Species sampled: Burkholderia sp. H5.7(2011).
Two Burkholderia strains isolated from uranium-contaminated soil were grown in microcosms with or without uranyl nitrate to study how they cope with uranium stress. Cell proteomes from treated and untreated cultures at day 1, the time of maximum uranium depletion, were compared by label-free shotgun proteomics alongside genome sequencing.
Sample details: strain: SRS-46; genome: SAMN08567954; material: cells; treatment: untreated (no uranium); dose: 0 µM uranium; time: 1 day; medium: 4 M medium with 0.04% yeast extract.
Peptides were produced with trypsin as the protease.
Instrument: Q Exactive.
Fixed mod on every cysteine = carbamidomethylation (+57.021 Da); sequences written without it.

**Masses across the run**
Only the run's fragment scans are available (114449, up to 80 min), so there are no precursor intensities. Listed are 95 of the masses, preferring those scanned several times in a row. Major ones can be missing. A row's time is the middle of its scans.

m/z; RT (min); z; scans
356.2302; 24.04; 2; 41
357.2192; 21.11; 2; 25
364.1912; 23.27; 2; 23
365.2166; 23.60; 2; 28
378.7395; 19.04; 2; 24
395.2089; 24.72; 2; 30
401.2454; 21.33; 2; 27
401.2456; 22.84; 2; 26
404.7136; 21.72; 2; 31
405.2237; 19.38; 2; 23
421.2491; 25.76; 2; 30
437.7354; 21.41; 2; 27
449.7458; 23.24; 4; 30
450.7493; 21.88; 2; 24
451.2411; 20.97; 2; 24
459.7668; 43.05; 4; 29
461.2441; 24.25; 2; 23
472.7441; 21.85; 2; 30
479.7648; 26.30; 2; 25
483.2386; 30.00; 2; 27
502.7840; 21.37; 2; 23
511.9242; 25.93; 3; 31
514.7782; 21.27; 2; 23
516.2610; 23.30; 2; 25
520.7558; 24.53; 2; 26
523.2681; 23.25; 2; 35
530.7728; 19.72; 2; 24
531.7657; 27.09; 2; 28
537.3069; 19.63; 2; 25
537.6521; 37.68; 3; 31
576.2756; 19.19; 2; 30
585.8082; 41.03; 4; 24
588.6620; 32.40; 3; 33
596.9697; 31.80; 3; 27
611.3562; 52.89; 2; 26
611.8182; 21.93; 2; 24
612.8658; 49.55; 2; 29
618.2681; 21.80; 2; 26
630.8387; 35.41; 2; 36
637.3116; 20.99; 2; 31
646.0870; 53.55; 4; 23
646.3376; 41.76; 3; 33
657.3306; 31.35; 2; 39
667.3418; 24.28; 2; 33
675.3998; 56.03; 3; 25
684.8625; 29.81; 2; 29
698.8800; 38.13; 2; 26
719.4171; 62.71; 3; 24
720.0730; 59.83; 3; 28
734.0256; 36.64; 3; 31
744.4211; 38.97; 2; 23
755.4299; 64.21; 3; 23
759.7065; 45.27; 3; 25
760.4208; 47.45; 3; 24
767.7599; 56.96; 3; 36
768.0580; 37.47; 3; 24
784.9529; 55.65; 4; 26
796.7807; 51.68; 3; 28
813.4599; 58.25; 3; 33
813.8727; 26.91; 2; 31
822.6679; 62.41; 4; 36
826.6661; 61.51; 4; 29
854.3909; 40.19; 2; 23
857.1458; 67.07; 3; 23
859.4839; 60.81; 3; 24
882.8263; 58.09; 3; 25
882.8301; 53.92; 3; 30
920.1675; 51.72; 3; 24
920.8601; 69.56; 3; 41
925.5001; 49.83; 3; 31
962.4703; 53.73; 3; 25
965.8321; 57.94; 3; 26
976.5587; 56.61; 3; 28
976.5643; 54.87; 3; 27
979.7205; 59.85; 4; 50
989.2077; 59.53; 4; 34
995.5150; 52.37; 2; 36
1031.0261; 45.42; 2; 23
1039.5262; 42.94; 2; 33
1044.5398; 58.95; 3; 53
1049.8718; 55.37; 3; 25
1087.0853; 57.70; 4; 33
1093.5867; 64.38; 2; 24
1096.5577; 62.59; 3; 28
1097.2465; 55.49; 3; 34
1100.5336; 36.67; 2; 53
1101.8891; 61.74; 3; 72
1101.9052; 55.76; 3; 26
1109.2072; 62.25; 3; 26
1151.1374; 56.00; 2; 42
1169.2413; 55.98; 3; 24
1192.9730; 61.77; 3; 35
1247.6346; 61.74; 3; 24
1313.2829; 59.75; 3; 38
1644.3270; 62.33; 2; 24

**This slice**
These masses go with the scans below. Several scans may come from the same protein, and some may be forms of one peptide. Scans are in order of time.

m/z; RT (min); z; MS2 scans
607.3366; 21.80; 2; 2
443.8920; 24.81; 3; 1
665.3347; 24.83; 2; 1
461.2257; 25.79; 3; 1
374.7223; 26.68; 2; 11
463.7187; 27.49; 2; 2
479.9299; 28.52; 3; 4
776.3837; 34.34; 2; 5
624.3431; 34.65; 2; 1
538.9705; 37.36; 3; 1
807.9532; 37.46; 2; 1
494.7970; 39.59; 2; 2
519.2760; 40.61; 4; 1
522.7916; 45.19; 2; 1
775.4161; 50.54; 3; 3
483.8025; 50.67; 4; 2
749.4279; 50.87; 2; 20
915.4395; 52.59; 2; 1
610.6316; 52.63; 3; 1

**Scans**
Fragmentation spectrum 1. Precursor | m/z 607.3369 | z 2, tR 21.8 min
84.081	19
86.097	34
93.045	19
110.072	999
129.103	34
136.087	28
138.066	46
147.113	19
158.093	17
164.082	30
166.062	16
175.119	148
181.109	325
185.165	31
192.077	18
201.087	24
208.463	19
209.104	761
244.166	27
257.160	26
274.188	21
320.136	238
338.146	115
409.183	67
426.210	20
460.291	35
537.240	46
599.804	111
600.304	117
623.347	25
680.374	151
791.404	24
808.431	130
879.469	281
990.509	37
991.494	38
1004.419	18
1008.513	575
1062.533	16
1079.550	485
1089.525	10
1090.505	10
Annotation: none
Assignment: no confident match

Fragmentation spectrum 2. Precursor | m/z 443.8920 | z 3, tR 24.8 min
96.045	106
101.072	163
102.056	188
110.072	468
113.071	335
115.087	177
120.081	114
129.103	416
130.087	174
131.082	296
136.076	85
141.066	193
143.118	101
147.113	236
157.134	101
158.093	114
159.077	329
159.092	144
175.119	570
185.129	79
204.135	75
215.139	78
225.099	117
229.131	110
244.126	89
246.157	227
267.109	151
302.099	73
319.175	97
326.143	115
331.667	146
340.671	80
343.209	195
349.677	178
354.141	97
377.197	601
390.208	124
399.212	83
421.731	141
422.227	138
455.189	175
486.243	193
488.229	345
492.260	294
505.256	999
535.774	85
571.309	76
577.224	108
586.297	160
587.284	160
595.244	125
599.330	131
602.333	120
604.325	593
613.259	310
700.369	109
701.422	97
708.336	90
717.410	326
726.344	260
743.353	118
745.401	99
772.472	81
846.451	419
Annotation:
- 505.256: y4
- 377.197: y3
- 604.325: y5
- 175.119: y1
- 110.072: immonium H
- 846.451: y7
- 488.229: y4-NH3
- 159.077: b2
- 717.410: y6
- 613.259: b6
- 131.082: a2
- 492.260: y8 2+
- 726.344: b7
- 246.157: y2
- 141.066: b2-H2O
- 102.056: immonium E
- 455.189: int TSHE
- 101.072: immonium Q
- 586.297: y10 2+
- 267.109: int HE
- 595.244: b6-H2O
- 225.099: int SH
- 326.143: int TSH
- 158.093: y1-NH3
- 229.131: y2-NH3
- 354.141: int SHE
- 708.336: b7-H2O
- 535.774: y9 2+
Assignment: GTTSHEIVQMAR
ID confidence: high, 99%

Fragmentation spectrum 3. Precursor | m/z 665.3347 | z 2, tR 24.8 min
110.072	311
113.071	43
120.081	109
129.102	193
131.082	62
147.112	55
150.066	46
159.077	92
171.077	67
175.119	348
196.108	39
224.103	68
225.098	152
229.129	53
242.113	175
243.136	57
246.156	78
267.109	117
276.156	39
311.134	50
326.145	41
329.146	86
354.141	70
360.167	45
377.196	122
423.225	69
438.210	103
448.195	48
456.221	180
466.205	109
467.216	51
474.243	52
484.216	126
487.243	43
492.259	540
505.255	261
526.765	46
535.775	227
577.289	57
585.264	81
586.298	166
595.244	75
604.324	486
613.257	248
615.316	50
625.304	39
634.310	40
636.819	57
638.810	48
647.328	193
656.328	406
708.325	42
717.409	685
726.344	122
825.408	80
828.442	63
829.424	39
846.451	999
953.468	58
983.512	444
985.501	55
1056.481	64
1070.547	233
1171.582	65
Same neutral mass as scan 2, at another charge and at about the same time. Shared peaks include that scan's y3, y4, y5, y6, y7, y8 2+, y9 2+ and y10 2+.
Annotation:
- 846.451: y7
- 717.409: y6
- 492.259: y8 2+
- 604.324: y5
- 983.512: y8
- 656.328: p-H2O 2+
- 175.119: y1
- 110.072: immonium H
- 505.255: y4
- 613.257: b6
- 1070.547: y9
- 535.775: y9 2+
- 456.221: a5
- 242.113: b3-H2O
- 586.298: y10 2+
- 225.098: int SH
- 484.216: b5
- 726.344: b7
- 377.196: y3
- 267.109: int HE
- 466.205: b5-H2O
- 159.077: b2
- 329.146: b4-H2O
- 585.264: a6
- 825.408: b8
- 246.156: y2
- 595.244: b6-H2O
- 354.141: int SHE
- 1171.582: y10
- 828.442: y7-H2O
- 131.082: a2
- 953.468: b9
- 577.289: y10-H2O 2+
- 636.819: y11 2+
- 243.136: int EI
- 229.129: y2-NH3
- 526.765: y9-H2O 2+
- 360.167: y3-NH3
- 487.243: y4-H2O
- 708.325: b7-H2O
- 326.145: int TSH
- 829.424: y7-NH3
Assignment: GTTSHEIVQMAR
ID confidence: high, 99%

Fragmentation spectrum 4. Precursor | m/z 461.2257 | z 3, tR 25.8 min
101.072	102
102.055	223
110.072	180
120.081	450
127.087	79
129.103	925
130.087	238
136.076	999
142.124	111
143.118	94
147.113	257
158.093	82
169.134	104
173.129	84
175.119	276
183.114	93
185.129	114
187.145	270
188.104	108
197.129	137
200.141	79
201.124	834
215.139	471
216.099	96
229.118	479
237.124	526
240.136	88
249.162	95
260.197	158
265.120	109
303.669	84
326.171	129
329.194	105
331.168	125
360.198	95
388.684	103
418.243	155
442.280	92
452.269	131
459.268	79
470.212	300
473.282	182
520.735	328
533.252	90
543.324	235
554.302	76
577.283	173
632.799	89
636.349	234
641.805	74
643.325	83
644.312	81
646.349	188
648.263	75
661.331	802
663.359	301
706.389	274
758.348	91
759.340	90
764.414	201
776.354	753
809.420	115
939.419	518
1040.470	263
Annotation:
- 136.076: immonium Y
- 129.103: y1-H2O
- 201.124: a2
- 661.331: y6
- 776.354: y7
- 237.124: int TY-CO
- 939.419: y8
- 229.118: b2
- 215.139: int LT
- 520.735: y9 2+
- 470.212: y8 2+
- 187.145: int LT-CO
- 1040.470: y9
- 147.113: y1
- 130.087: y1-NH3
- 102.055: immonium E
- 577.283: y10 2+
- 418.243: y3
- 197.129: int LT-H2O
- 331.168: y6 2+
- 265.120: int TY
- 388.684: y7 2+
- 758.348: y7-H2O
- 759.340: y7-NH3
- 632.799: y11-H2O 2+
- 643.325: y6-H2O
- 644.312: y6-NH3
- 641.805: y11 2+
Assignment: VELTYDGADRDK
ID confidence: high, 99%

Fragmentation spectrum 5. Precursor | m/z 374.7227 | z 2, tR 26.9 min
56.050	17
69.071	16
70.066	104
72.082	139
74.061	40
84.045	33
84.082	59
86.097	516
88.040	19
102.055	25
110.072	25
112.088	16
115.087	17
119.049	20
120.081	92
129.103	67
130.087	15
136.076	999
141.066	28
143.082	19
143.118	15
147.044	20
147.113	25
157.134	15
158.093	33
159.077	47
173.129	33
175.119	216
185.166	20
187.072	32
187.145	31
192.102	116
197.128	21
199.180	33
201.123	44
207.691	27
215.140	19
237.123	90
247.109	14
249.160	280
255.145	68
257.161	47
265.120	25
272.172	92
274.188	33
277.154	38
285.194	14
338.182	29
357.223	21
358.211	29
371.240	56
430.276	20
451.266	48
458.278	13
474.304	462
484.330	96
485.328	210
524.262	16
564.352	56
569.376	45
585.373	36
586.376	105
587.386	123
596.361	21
Annotation: none
Assignment: unknown

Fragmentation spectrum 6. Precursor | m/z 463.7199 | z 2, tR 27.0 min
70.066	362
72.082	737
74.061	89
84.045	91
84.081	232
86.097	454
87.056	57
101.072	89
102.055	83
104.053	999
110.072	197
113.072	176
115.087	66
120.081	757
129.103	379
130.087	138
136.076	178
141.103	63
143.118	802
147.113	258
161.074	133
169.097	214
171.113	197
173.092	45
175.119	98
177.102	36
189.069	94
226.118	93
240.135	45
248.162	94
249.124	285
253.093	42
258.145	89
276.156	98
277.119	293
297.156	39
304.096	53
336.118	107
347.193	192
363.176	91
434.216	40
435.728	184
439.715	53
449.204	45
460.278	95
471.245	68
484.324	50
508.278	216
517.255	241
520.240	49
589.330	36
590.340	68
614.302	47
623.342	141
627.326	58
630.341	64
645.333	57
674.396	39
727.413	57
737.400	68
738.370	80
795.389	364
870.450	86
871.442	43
Annotation:
- 104.053: immonium M
- 86.097: immonium L/I
- 129.103: y1-H2O
- 795.389: y7
- 147.113: y1
- 84.081: immonium K-NH3
- 347.193: y3
- 136.076: immonium Y
- 623.342: y5
- 130.087: y1-NH3
- 161.074: a2
- 336.118: int GDY
- 276.156: y2
- 460.278: y4
- 189.069: b2
- 84.045: immonium E-H2O
- 258.145: y2-H2O
- 102.055: immonium E
- 738.370: y6
- 304.096: b3
- 449.204: int GDYL
Assignment: MGDYLAEK
ID confidence: high, 99%

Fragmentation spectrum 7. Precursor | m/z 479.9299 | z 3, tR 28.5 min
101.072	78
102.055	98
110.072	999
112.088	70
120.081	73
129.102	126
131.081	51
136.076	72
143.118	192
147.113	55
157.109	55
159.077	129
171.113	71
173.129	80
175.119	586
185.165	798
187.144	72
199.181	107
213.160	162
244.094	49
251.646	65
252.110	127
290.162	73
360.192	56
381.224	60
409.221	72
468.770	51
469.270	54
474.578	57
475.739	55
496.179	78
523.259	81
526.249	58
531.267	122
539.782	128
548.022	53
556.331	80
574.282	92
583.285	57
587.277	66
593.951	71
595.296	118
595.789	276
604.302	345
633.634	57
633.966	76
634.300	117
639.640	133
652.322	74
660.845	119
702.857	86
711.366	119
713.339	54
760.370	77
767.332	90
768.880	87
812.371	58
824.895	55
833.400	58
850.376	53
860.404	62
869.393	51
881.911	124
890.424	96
Annotation: none
Assignment: none found

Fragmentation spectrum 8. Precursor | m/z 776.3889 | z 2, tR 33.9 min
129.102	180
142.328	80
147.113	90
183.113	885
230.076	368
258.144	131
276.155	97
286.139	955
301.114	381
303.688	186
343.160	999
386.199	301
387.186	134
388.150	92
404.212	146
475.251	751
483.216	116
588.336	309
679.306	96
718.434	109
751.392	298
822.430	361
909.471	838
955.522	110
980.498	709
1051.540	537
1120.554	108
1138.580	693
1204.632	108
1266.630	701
Annotation: none
Assignment: unknown

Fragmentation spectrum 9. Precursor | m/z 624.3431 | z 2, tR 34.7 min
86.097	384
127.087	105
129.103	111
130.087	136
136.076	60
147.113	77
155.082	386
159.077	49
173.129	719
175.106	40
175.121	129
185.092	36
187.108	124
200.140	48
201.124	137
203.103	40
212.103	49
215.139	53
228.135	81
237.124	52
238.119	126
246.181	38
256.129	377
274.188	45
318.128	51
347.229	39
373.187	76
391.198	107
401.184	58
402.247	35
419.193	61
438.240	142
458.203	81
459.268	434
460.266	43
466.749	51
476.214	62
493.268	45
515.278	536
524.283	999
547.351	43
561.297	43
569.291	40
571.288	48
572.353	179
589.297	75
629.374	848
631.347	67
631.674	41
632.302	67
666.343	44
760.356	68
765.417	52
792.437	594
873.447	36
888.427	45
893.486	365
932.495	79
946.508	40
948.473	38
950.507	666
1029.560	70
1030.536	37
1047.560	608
Annotation:
- 524.283: y10 2+
- 629.374: y6
- 173.129: a2
- 950.507: y9
- 1047.560: y10
- 792.437: y7
- 515.278: y10-H2O 2+
- 459.268: y4
- 155.082: int PG
- 86.097: immonium L/I
- 256.129: int PGT
- 893.486: y8
- 572.353: y5
- 438.240: b5-H2O
- 201.124: b2
- 175.121: y1
- 238.119: int PGT-H2O
- 391.198: int YGIG
- 127.087: int PG-CO
- 228.135: int QV
- 932.495: y9-H2O
- 589.297: int PGTYGI
- 476.214: int PGTYG
- 419.193: int PGTY
- 136.076: immonium Y
- 466.749: y9-H2O 2+
- 159.077: int GT
- 200.140: int QV-CO
- 274.188: y2
- 1030.536: y10-NH3
- 402.247: y3
Assignment: SLPGTYGIGQVR
ID confidence: high, 99%

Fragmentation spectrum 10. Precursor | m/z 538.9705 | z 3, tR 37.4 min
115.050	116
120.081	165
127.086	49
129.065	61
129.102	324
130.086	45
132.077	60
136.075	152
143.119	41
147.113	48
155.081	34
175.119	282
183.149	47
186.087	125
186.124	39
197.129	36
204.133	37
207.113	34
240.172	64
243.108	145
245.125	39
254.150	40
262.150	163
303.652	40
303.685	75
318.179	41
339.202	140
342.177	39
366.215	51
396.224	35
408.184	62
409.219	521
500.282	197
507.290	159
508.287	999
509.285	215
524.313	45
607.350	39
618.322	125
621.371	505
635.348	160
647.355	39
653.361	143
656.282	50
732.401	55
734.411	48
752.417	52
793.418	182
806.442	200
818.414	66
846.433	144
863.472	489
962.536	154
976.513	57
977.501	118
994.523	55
Annotation:
- 508.287: y4
- 409.219: y3
- 621.371: y5
- 863.472: y8
- 175.119: y1
- 120.081: immonium F
- 262.150: y2
- 635.348: b6-H2O
- 507.290: b5-H2O
- 962.536: y9
- 243.108: int GGQ
- 653.361: b6
- 339.202: int PLQ
- 186.087: int GQ
- 977.501: b10-NH3
- 115.050: int GG
- 976.513: b10-H2O
- 732.401: y6-NH3
- 994.523: b10
- 366.215: y6-H2O 2+
- 734.411: b7-H2O
- 318.179: b6-H2O 2+
- 254.150: b5-H2O 2+
- 186.124: int GK
- 245.125: y2-NH3
- 342.177: int QVGG
- 396.224: b8-H2O 2+
Assignment: EGKPLQVGGQIVFSR
ID confidence: high, 99%

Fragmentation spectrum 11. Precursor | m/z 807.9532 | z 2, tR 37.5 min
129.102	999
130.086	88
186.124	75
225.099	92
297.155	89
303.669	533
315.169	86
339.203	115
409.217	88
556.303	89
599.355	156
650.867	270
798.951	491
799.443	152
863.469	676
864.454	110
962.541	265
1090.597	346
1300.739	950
The same neutral mass as scan 10, at another charge and at about the same time. Recurring here: scan 10's y3, y8 and y9.
Annotation:
- 1300.739: y12
- 863.469: y8
- 798.951: p-H2O 2+
- 1090.597: y10
- 650.867: y12 2+
- 962.541: y9
- 799.443: p-NH3 2+
- 339.203: int PLQ
- 297.155: b3-H2O
- 409.217: y3
- 315.169: b3
- 186.124: int GK
Assignment: EGKPLQVGGQIVFSR
ID confidence: fairly high, 90%

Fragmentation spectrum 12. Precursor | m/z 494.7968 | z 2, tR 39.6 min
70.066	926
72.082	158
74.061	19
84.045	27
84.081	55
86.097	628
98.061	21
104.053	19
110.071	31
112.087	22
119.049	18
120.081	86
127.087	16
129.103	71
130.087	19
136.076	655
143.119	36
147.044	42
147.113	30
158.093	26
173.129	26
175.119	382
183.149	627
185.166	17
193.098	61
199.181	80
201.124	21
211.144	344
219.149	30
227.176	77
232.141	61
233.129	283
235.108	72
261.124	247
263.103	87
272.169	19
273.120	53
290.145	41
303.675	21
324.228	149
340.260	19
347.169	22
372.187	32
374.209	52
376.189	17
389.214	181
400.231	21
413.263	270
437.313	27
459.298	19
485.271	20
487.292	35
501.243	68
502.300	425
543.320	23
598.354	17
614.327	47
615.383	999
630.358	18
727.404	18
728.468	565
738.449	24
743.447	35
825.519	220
Annotation:
- 615.383: y5
- 70.066: immonium P
- 136.076: immonium Y
- 86.097: immonium L/I
- 183.149: int PI-CO
- 728.468: y6
- 502.300: y4
- 175.119: y1
- 211.144: int PI
- 233.129: a2
- 413.263: y7 2+
- 261.124: b2
- 825.519: y7
- 389.214: y3
- 72.082: immonium V
- 324.228: int PIL
- 199.181: int IL-CO
- 227.176: int IL
- 273.120: y2-NH3
- 374.209: b3
- 290.145: y2
- 487.292: b4
- 372.187: y3-NH3
- 437.313: int PILL
- 158.093: y1-NH3
- 112.087: immonium R-NH3
- 485.271: y4-NH3
- 340.260: int ILL
- 459.298: a4
- 598.354: y5-NH3
Assignment: YPILLVDR
ID confidence: high, 99%

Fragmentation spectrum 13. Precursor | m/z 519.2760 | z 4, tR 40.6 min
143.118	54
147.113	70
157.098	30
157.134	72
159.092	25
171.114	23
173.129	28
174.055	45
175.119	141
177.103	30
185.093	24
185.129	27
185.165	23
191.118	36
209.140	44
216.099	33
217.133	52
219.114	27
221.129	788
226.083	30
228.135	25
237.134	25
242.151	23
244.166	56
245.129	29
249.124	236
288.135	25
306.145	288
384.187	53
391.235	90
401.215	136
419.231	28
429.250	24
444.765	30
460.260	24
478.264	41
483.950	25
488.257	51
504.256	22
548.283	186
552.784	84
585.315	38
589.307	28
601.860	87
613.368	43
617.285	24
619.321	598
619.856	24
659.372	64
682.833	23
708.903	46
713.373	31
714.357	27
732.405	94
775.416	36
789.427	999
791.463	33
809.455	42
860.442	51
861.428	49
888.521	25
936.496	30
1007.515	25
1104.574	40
Annotation:
- 391.235: y3
- 552.784: y9 2+
- 157.134: a2
- 147.113: y1
- 244.166: y2
- 860.442: y7
- 613.368: b6
- 1104.574: y9
- 585.315: y5
- 713.373: y6
- 185.129: b2
- 1007.515: y8
- 504.256: y8 2+
Assignment: ALKNVSIN[Deamidated]EPFFQGHFPK
ID confidence: medium, 75%
Runners-up: ALKNVSINEPFFQGHFPK isolated at M+1 (very low, 10%)

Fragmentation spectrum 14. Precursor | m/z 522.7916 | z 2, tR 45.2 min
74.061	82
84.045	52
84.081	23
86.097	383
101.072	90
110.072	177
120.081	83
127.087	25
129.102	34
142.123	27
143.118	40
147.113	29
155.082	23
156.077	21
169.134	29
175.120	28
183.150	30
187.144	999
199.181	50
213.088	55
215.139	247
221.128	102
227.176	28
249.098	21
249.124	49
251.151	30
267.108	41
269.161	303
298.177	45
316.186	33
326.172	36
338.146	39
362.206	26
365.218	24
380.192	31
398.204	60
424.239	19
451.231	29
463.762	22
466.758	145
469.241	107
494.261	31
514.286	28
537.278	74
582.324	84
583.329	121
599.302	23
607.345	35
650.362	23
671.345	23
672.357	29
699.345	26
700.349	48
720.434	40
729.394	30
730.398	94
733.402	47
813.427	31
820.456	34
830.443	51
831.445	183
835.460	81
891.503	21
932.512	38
Annotation:
- 187.144: a2
- 86.097: immonium L/I
- 269.161: y2
- 215.139: b2
- 110.072: immonium H
- 469.241: y4
- 221.128: int TF-CO
- 582.324: y5
- 120.081: immonium F
- 74.061: a1
- 398.204: y3
- 84.045: immonium E-H2O
- 830.443: y7
- 249.124: int TF
- 298.177: b3-H2O
- 267.108: int EH
- 338.146: int AEH
- 316.186: b3
- 380.192: y3-H2O
- 251.151: y2-H2O
- 729.394: y6
- 451.231: y4-H2O
- 362.206: int LTF
- 249.098: int EH-H2O
Assignment: TLTFLAEHL
ID confidence: high, 99%
Further peaks fit a co-eluting peptide: LPDLIEFAK, charge 2, m/z 523.30; its peaks: y1 147.113, b3 326.172, y3 365.218, y4 494.261, y5 607.345, y6 720.434, y7 835.460, y8 932.512

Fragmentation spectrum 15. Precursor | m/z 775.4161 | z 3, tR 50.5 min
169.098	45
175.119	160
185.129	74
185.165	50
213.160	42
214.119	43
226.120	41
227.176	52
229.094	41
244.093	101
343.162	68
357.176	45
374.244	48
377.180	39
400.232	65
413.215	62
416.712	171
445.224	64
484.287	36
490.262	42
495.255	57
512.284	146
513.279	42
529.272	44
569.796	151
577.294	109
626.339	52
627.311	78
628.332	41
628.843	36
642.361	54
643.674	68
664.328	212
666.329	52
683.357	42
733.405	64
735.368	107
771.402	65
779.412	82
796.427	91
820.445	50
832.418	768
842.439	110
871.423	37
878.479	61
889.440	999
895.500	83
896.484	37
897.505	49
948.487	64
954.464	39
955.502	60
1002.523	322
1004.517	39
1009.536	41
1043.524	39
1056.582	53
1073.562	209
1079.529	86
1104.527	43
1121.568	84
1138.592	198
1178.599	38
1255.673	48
Annotation: none
Assignment: unknown

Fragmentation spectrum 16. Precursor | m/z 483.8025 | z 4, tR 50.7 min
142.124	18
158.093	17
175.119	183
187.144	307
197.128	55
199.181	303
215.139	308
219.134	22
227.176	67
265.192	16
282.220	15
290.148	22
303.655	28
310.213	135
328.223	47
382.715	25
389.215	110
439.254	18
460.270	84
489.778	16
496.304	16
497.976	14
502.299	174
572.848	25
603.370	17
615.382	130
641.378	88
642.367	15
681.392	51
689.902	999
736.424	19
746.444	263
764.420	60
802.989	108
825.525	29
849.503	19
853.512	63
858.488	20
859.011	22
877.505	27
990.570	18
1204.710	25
Against scan 12, the neutral mass is about 943.60 Da heavier. The peaks in common include scan 12's y1, y2, y3, y4, y5 and y7. Moved by the same mass: that scan's b2 to 1204.710 (b10 here).
Annotation:
- 689.902: y11 2+
- 215.139: int LT
- 187.144: int LT-CO
- 199.181: a2
- 746.444: y12 2+
- 175.119: y1
- 502.299: y4
- 310.213: b3-H2O
- 615.382: y5
- 389.215: y3
- 802.989: y13 2+
- 641.378: y10 2+
- 460.270: y11 3+
- 227.176: b2
- 853.512: y14 2+
- 764.420: int PHRYPI
- 197.128: int LT-H2O
- 681.392: y11-NH3 2+
- 328.223: b3
- 825.525: y7
- 1204.710: b10
- 572.848: y9 2+
- 290.148: y2
- 158.093: y1-NH3
Assignment: ILTLLPHRYPILLVDR
ID confidence: high, 99%

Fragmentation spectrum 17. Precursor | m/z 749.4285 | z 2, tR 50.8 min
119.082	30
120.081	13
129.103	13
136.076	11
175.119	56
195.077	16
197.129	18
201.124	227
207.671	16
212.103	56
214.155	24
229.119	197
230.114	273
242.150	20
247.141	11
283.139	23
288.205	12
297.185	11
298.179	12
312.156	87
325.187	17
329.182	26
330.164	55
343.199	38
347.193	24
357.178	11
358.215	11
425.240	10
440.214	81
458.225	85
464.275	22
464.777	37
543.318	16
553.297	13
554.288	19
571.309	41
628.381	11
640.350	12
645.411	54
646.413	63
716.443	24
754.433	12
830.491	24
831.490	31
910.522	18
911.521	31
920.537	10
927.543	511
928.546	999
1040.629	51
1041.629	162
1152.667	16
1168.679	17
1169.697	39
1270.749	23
Annotation: none
Assignment: unidentified

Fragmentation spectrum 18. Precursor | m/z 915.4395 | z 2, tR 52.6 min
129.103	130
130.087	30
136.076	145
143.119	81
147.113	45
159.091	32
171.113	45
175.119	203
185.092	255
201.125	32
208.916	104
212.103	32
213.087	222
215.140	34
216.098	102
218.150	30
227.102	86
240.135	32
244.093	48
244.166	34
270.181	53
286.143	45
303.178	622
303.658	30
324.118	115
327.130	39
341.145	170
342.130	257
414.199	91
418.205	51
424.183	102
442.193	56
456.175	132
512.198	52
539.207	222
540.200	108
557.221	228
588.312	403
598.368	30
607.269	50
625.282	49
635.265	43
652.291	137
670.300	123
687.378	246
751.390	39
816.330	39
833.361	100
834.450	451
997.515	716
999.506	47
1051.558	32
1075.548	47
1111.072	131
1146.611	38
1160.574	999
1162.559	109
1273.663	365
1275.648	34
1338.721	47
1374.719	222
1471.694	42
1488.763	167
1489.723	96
Annotation:
- 1160.574: y10
- 997.515: y9
- 303.178: y3
- 834.450: y8
- 588.312: y6
- 1273.663: y11
- 342.130: b3
- 185.092: a2
- 687.378: y7
- 557.221: b5
- 539.207: b5-H2O
- 1374.719: y12
- 213.087: b2
- 175.119: y1
- 341.145: int PEN
- 1488.763: y13
- 136.076: immonium Y
- 652.291: b6-H2O
- 456.175: b4
- 670.300: b6
- 324.118: b3-H2O
- 540.200: b5-NH3
- 216.098: int NT
- 833.361: b7
- 227.102: int PE
- 143.119: int GI-CO
- 442.193: int PENT
- 270.181: int VGI
- 418.205: y4
- 244.093: int EN
- 171.113: int GI
- 215.140: int TL
Assignment: DPENTLYYFVGIDGAR
ID confidence: high, 99%

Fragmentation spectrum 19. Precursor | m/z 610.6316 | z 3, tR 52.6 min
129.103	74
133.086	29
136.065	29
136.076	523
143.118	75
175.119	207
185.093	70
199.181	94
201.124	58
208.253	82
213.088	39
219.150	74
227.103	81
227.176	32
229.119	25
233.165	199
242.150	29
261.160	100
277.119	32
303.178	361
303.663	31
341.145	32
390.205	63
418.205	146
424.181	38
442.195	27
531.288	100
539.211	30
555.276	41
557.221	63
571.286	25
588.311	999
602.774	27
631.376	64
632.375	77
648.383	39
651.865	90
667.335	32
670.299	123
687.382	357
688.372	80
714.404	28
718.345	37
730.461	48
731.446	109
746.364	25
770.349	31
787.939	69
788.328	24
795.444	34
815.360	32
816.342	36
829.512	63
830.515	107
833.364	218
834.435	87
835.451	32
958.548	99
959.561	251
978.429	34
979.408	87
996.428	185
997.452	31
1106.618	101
The same neutral mass as scan 18, in a different charge state and at about the same time. Shared peaks include scan 18's b6, b7, y1, y3, y4, y6, y7 and y8.
Annotation:
- 588.311: y6
- 136.076: immonium Y
- 303.178: y3
- 687.382: y7
- 833.364: b7
- 175.119: y1
- 996.428: b8
- 418.205: y4
- 670.299: b6
- 531.288: y5
- 834.435: y8
- 979.408: b8-NH3
- 227.103: int PE
- 185.093: a2
- 557.221: b5
- 201.124: int ID-CO
- 555.276: int PENTL
- 213.088: b2
- 718.345: int PENTLY
- 816.342: b7-NH3
- 978.429: b8-H2O
- 341.145: int PEN
- 815.360: b7-H2O
- 539.211: b5-H2O
- 442.195: int PENT
- 571.286: y6-NH3
- 229.119: int ID
Assignment: DPENTLYYFVGIDGAR
ID confidence: high, 99%

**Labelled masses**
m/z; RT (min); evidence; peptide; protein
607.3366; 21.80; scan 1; not assigned; -
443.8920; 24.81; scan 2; GTTSHEIVQMAR; purF
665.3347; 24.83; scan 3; GTTSHEIVQMAR; purF
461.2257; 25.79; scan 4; VELTYDGADRDK; Dienelactone hydrolase family protein (A0AA88Z6N1)
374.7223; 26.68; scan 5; not assigned; -
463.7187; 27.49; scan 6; MGDYLAEK; purF
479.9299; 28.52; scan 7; not assigned; -
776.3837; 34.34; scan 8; not assigned; -
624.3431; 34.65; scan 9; SLPGTYGIGQVR; purF
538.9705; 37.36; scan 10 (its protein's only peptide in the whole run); EGKPLQVGGQIVFSR; Uncharacterized protein (A0A1B4PUU7) (rests on one peptide)
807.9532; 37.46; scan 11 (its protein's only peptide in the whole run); EGKPLQVGGQIVFSR; Uncharacterized protein (A0A1B4PUU7) (rests on one peptide)
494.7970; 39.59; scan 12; YPILLVDR; fabZ
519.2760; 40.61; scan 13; ALKNVSIN[Deamidated]EPFFQGHFPK (uncertain); fabZ
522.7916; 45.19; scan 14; TLTFLAEHL; Dienelactone hydrolase family protein (A0AA88Z6N1)
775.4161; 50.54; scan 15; not assigned; -
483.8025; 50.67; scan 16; ILTLLPHRYPILLVDR; fabZ
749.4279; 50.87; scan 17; not assigned; -
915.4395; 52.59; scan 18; DPENTLYYFVGIDGAR; fabZ
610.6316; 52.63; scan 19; DPENTLYYFVGIDGAR; fabZ

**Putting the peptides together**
- Scans 2, 3, 6 and 9: 3 peptides of Amidophosphoribosyltransferase (purF, A0A0J5ZDX7, Burkholderia cepacia). These scans cover residues 62-73, 279-286 and 373-384 of its 510 residues.
- Scans 4 and 14: 2 peptides of Dienelactone hydrolase family protein (DM43_5866, A0AA88Z6N1, Burkholderia cepacia). These scans cover residues 70-81 and 222-230 of its 230 residues.
- Scans 12, 13, 16, 18 and 19: 4 peptides of 3-hydroxyacyl-[acyl-carrier-protein] dehydratase FabZ (fabZ, A0A0J5WH53, Burkholderia cepacia). These scans cover residues 13-28, 40-57 and 86-101 of its 155 residues.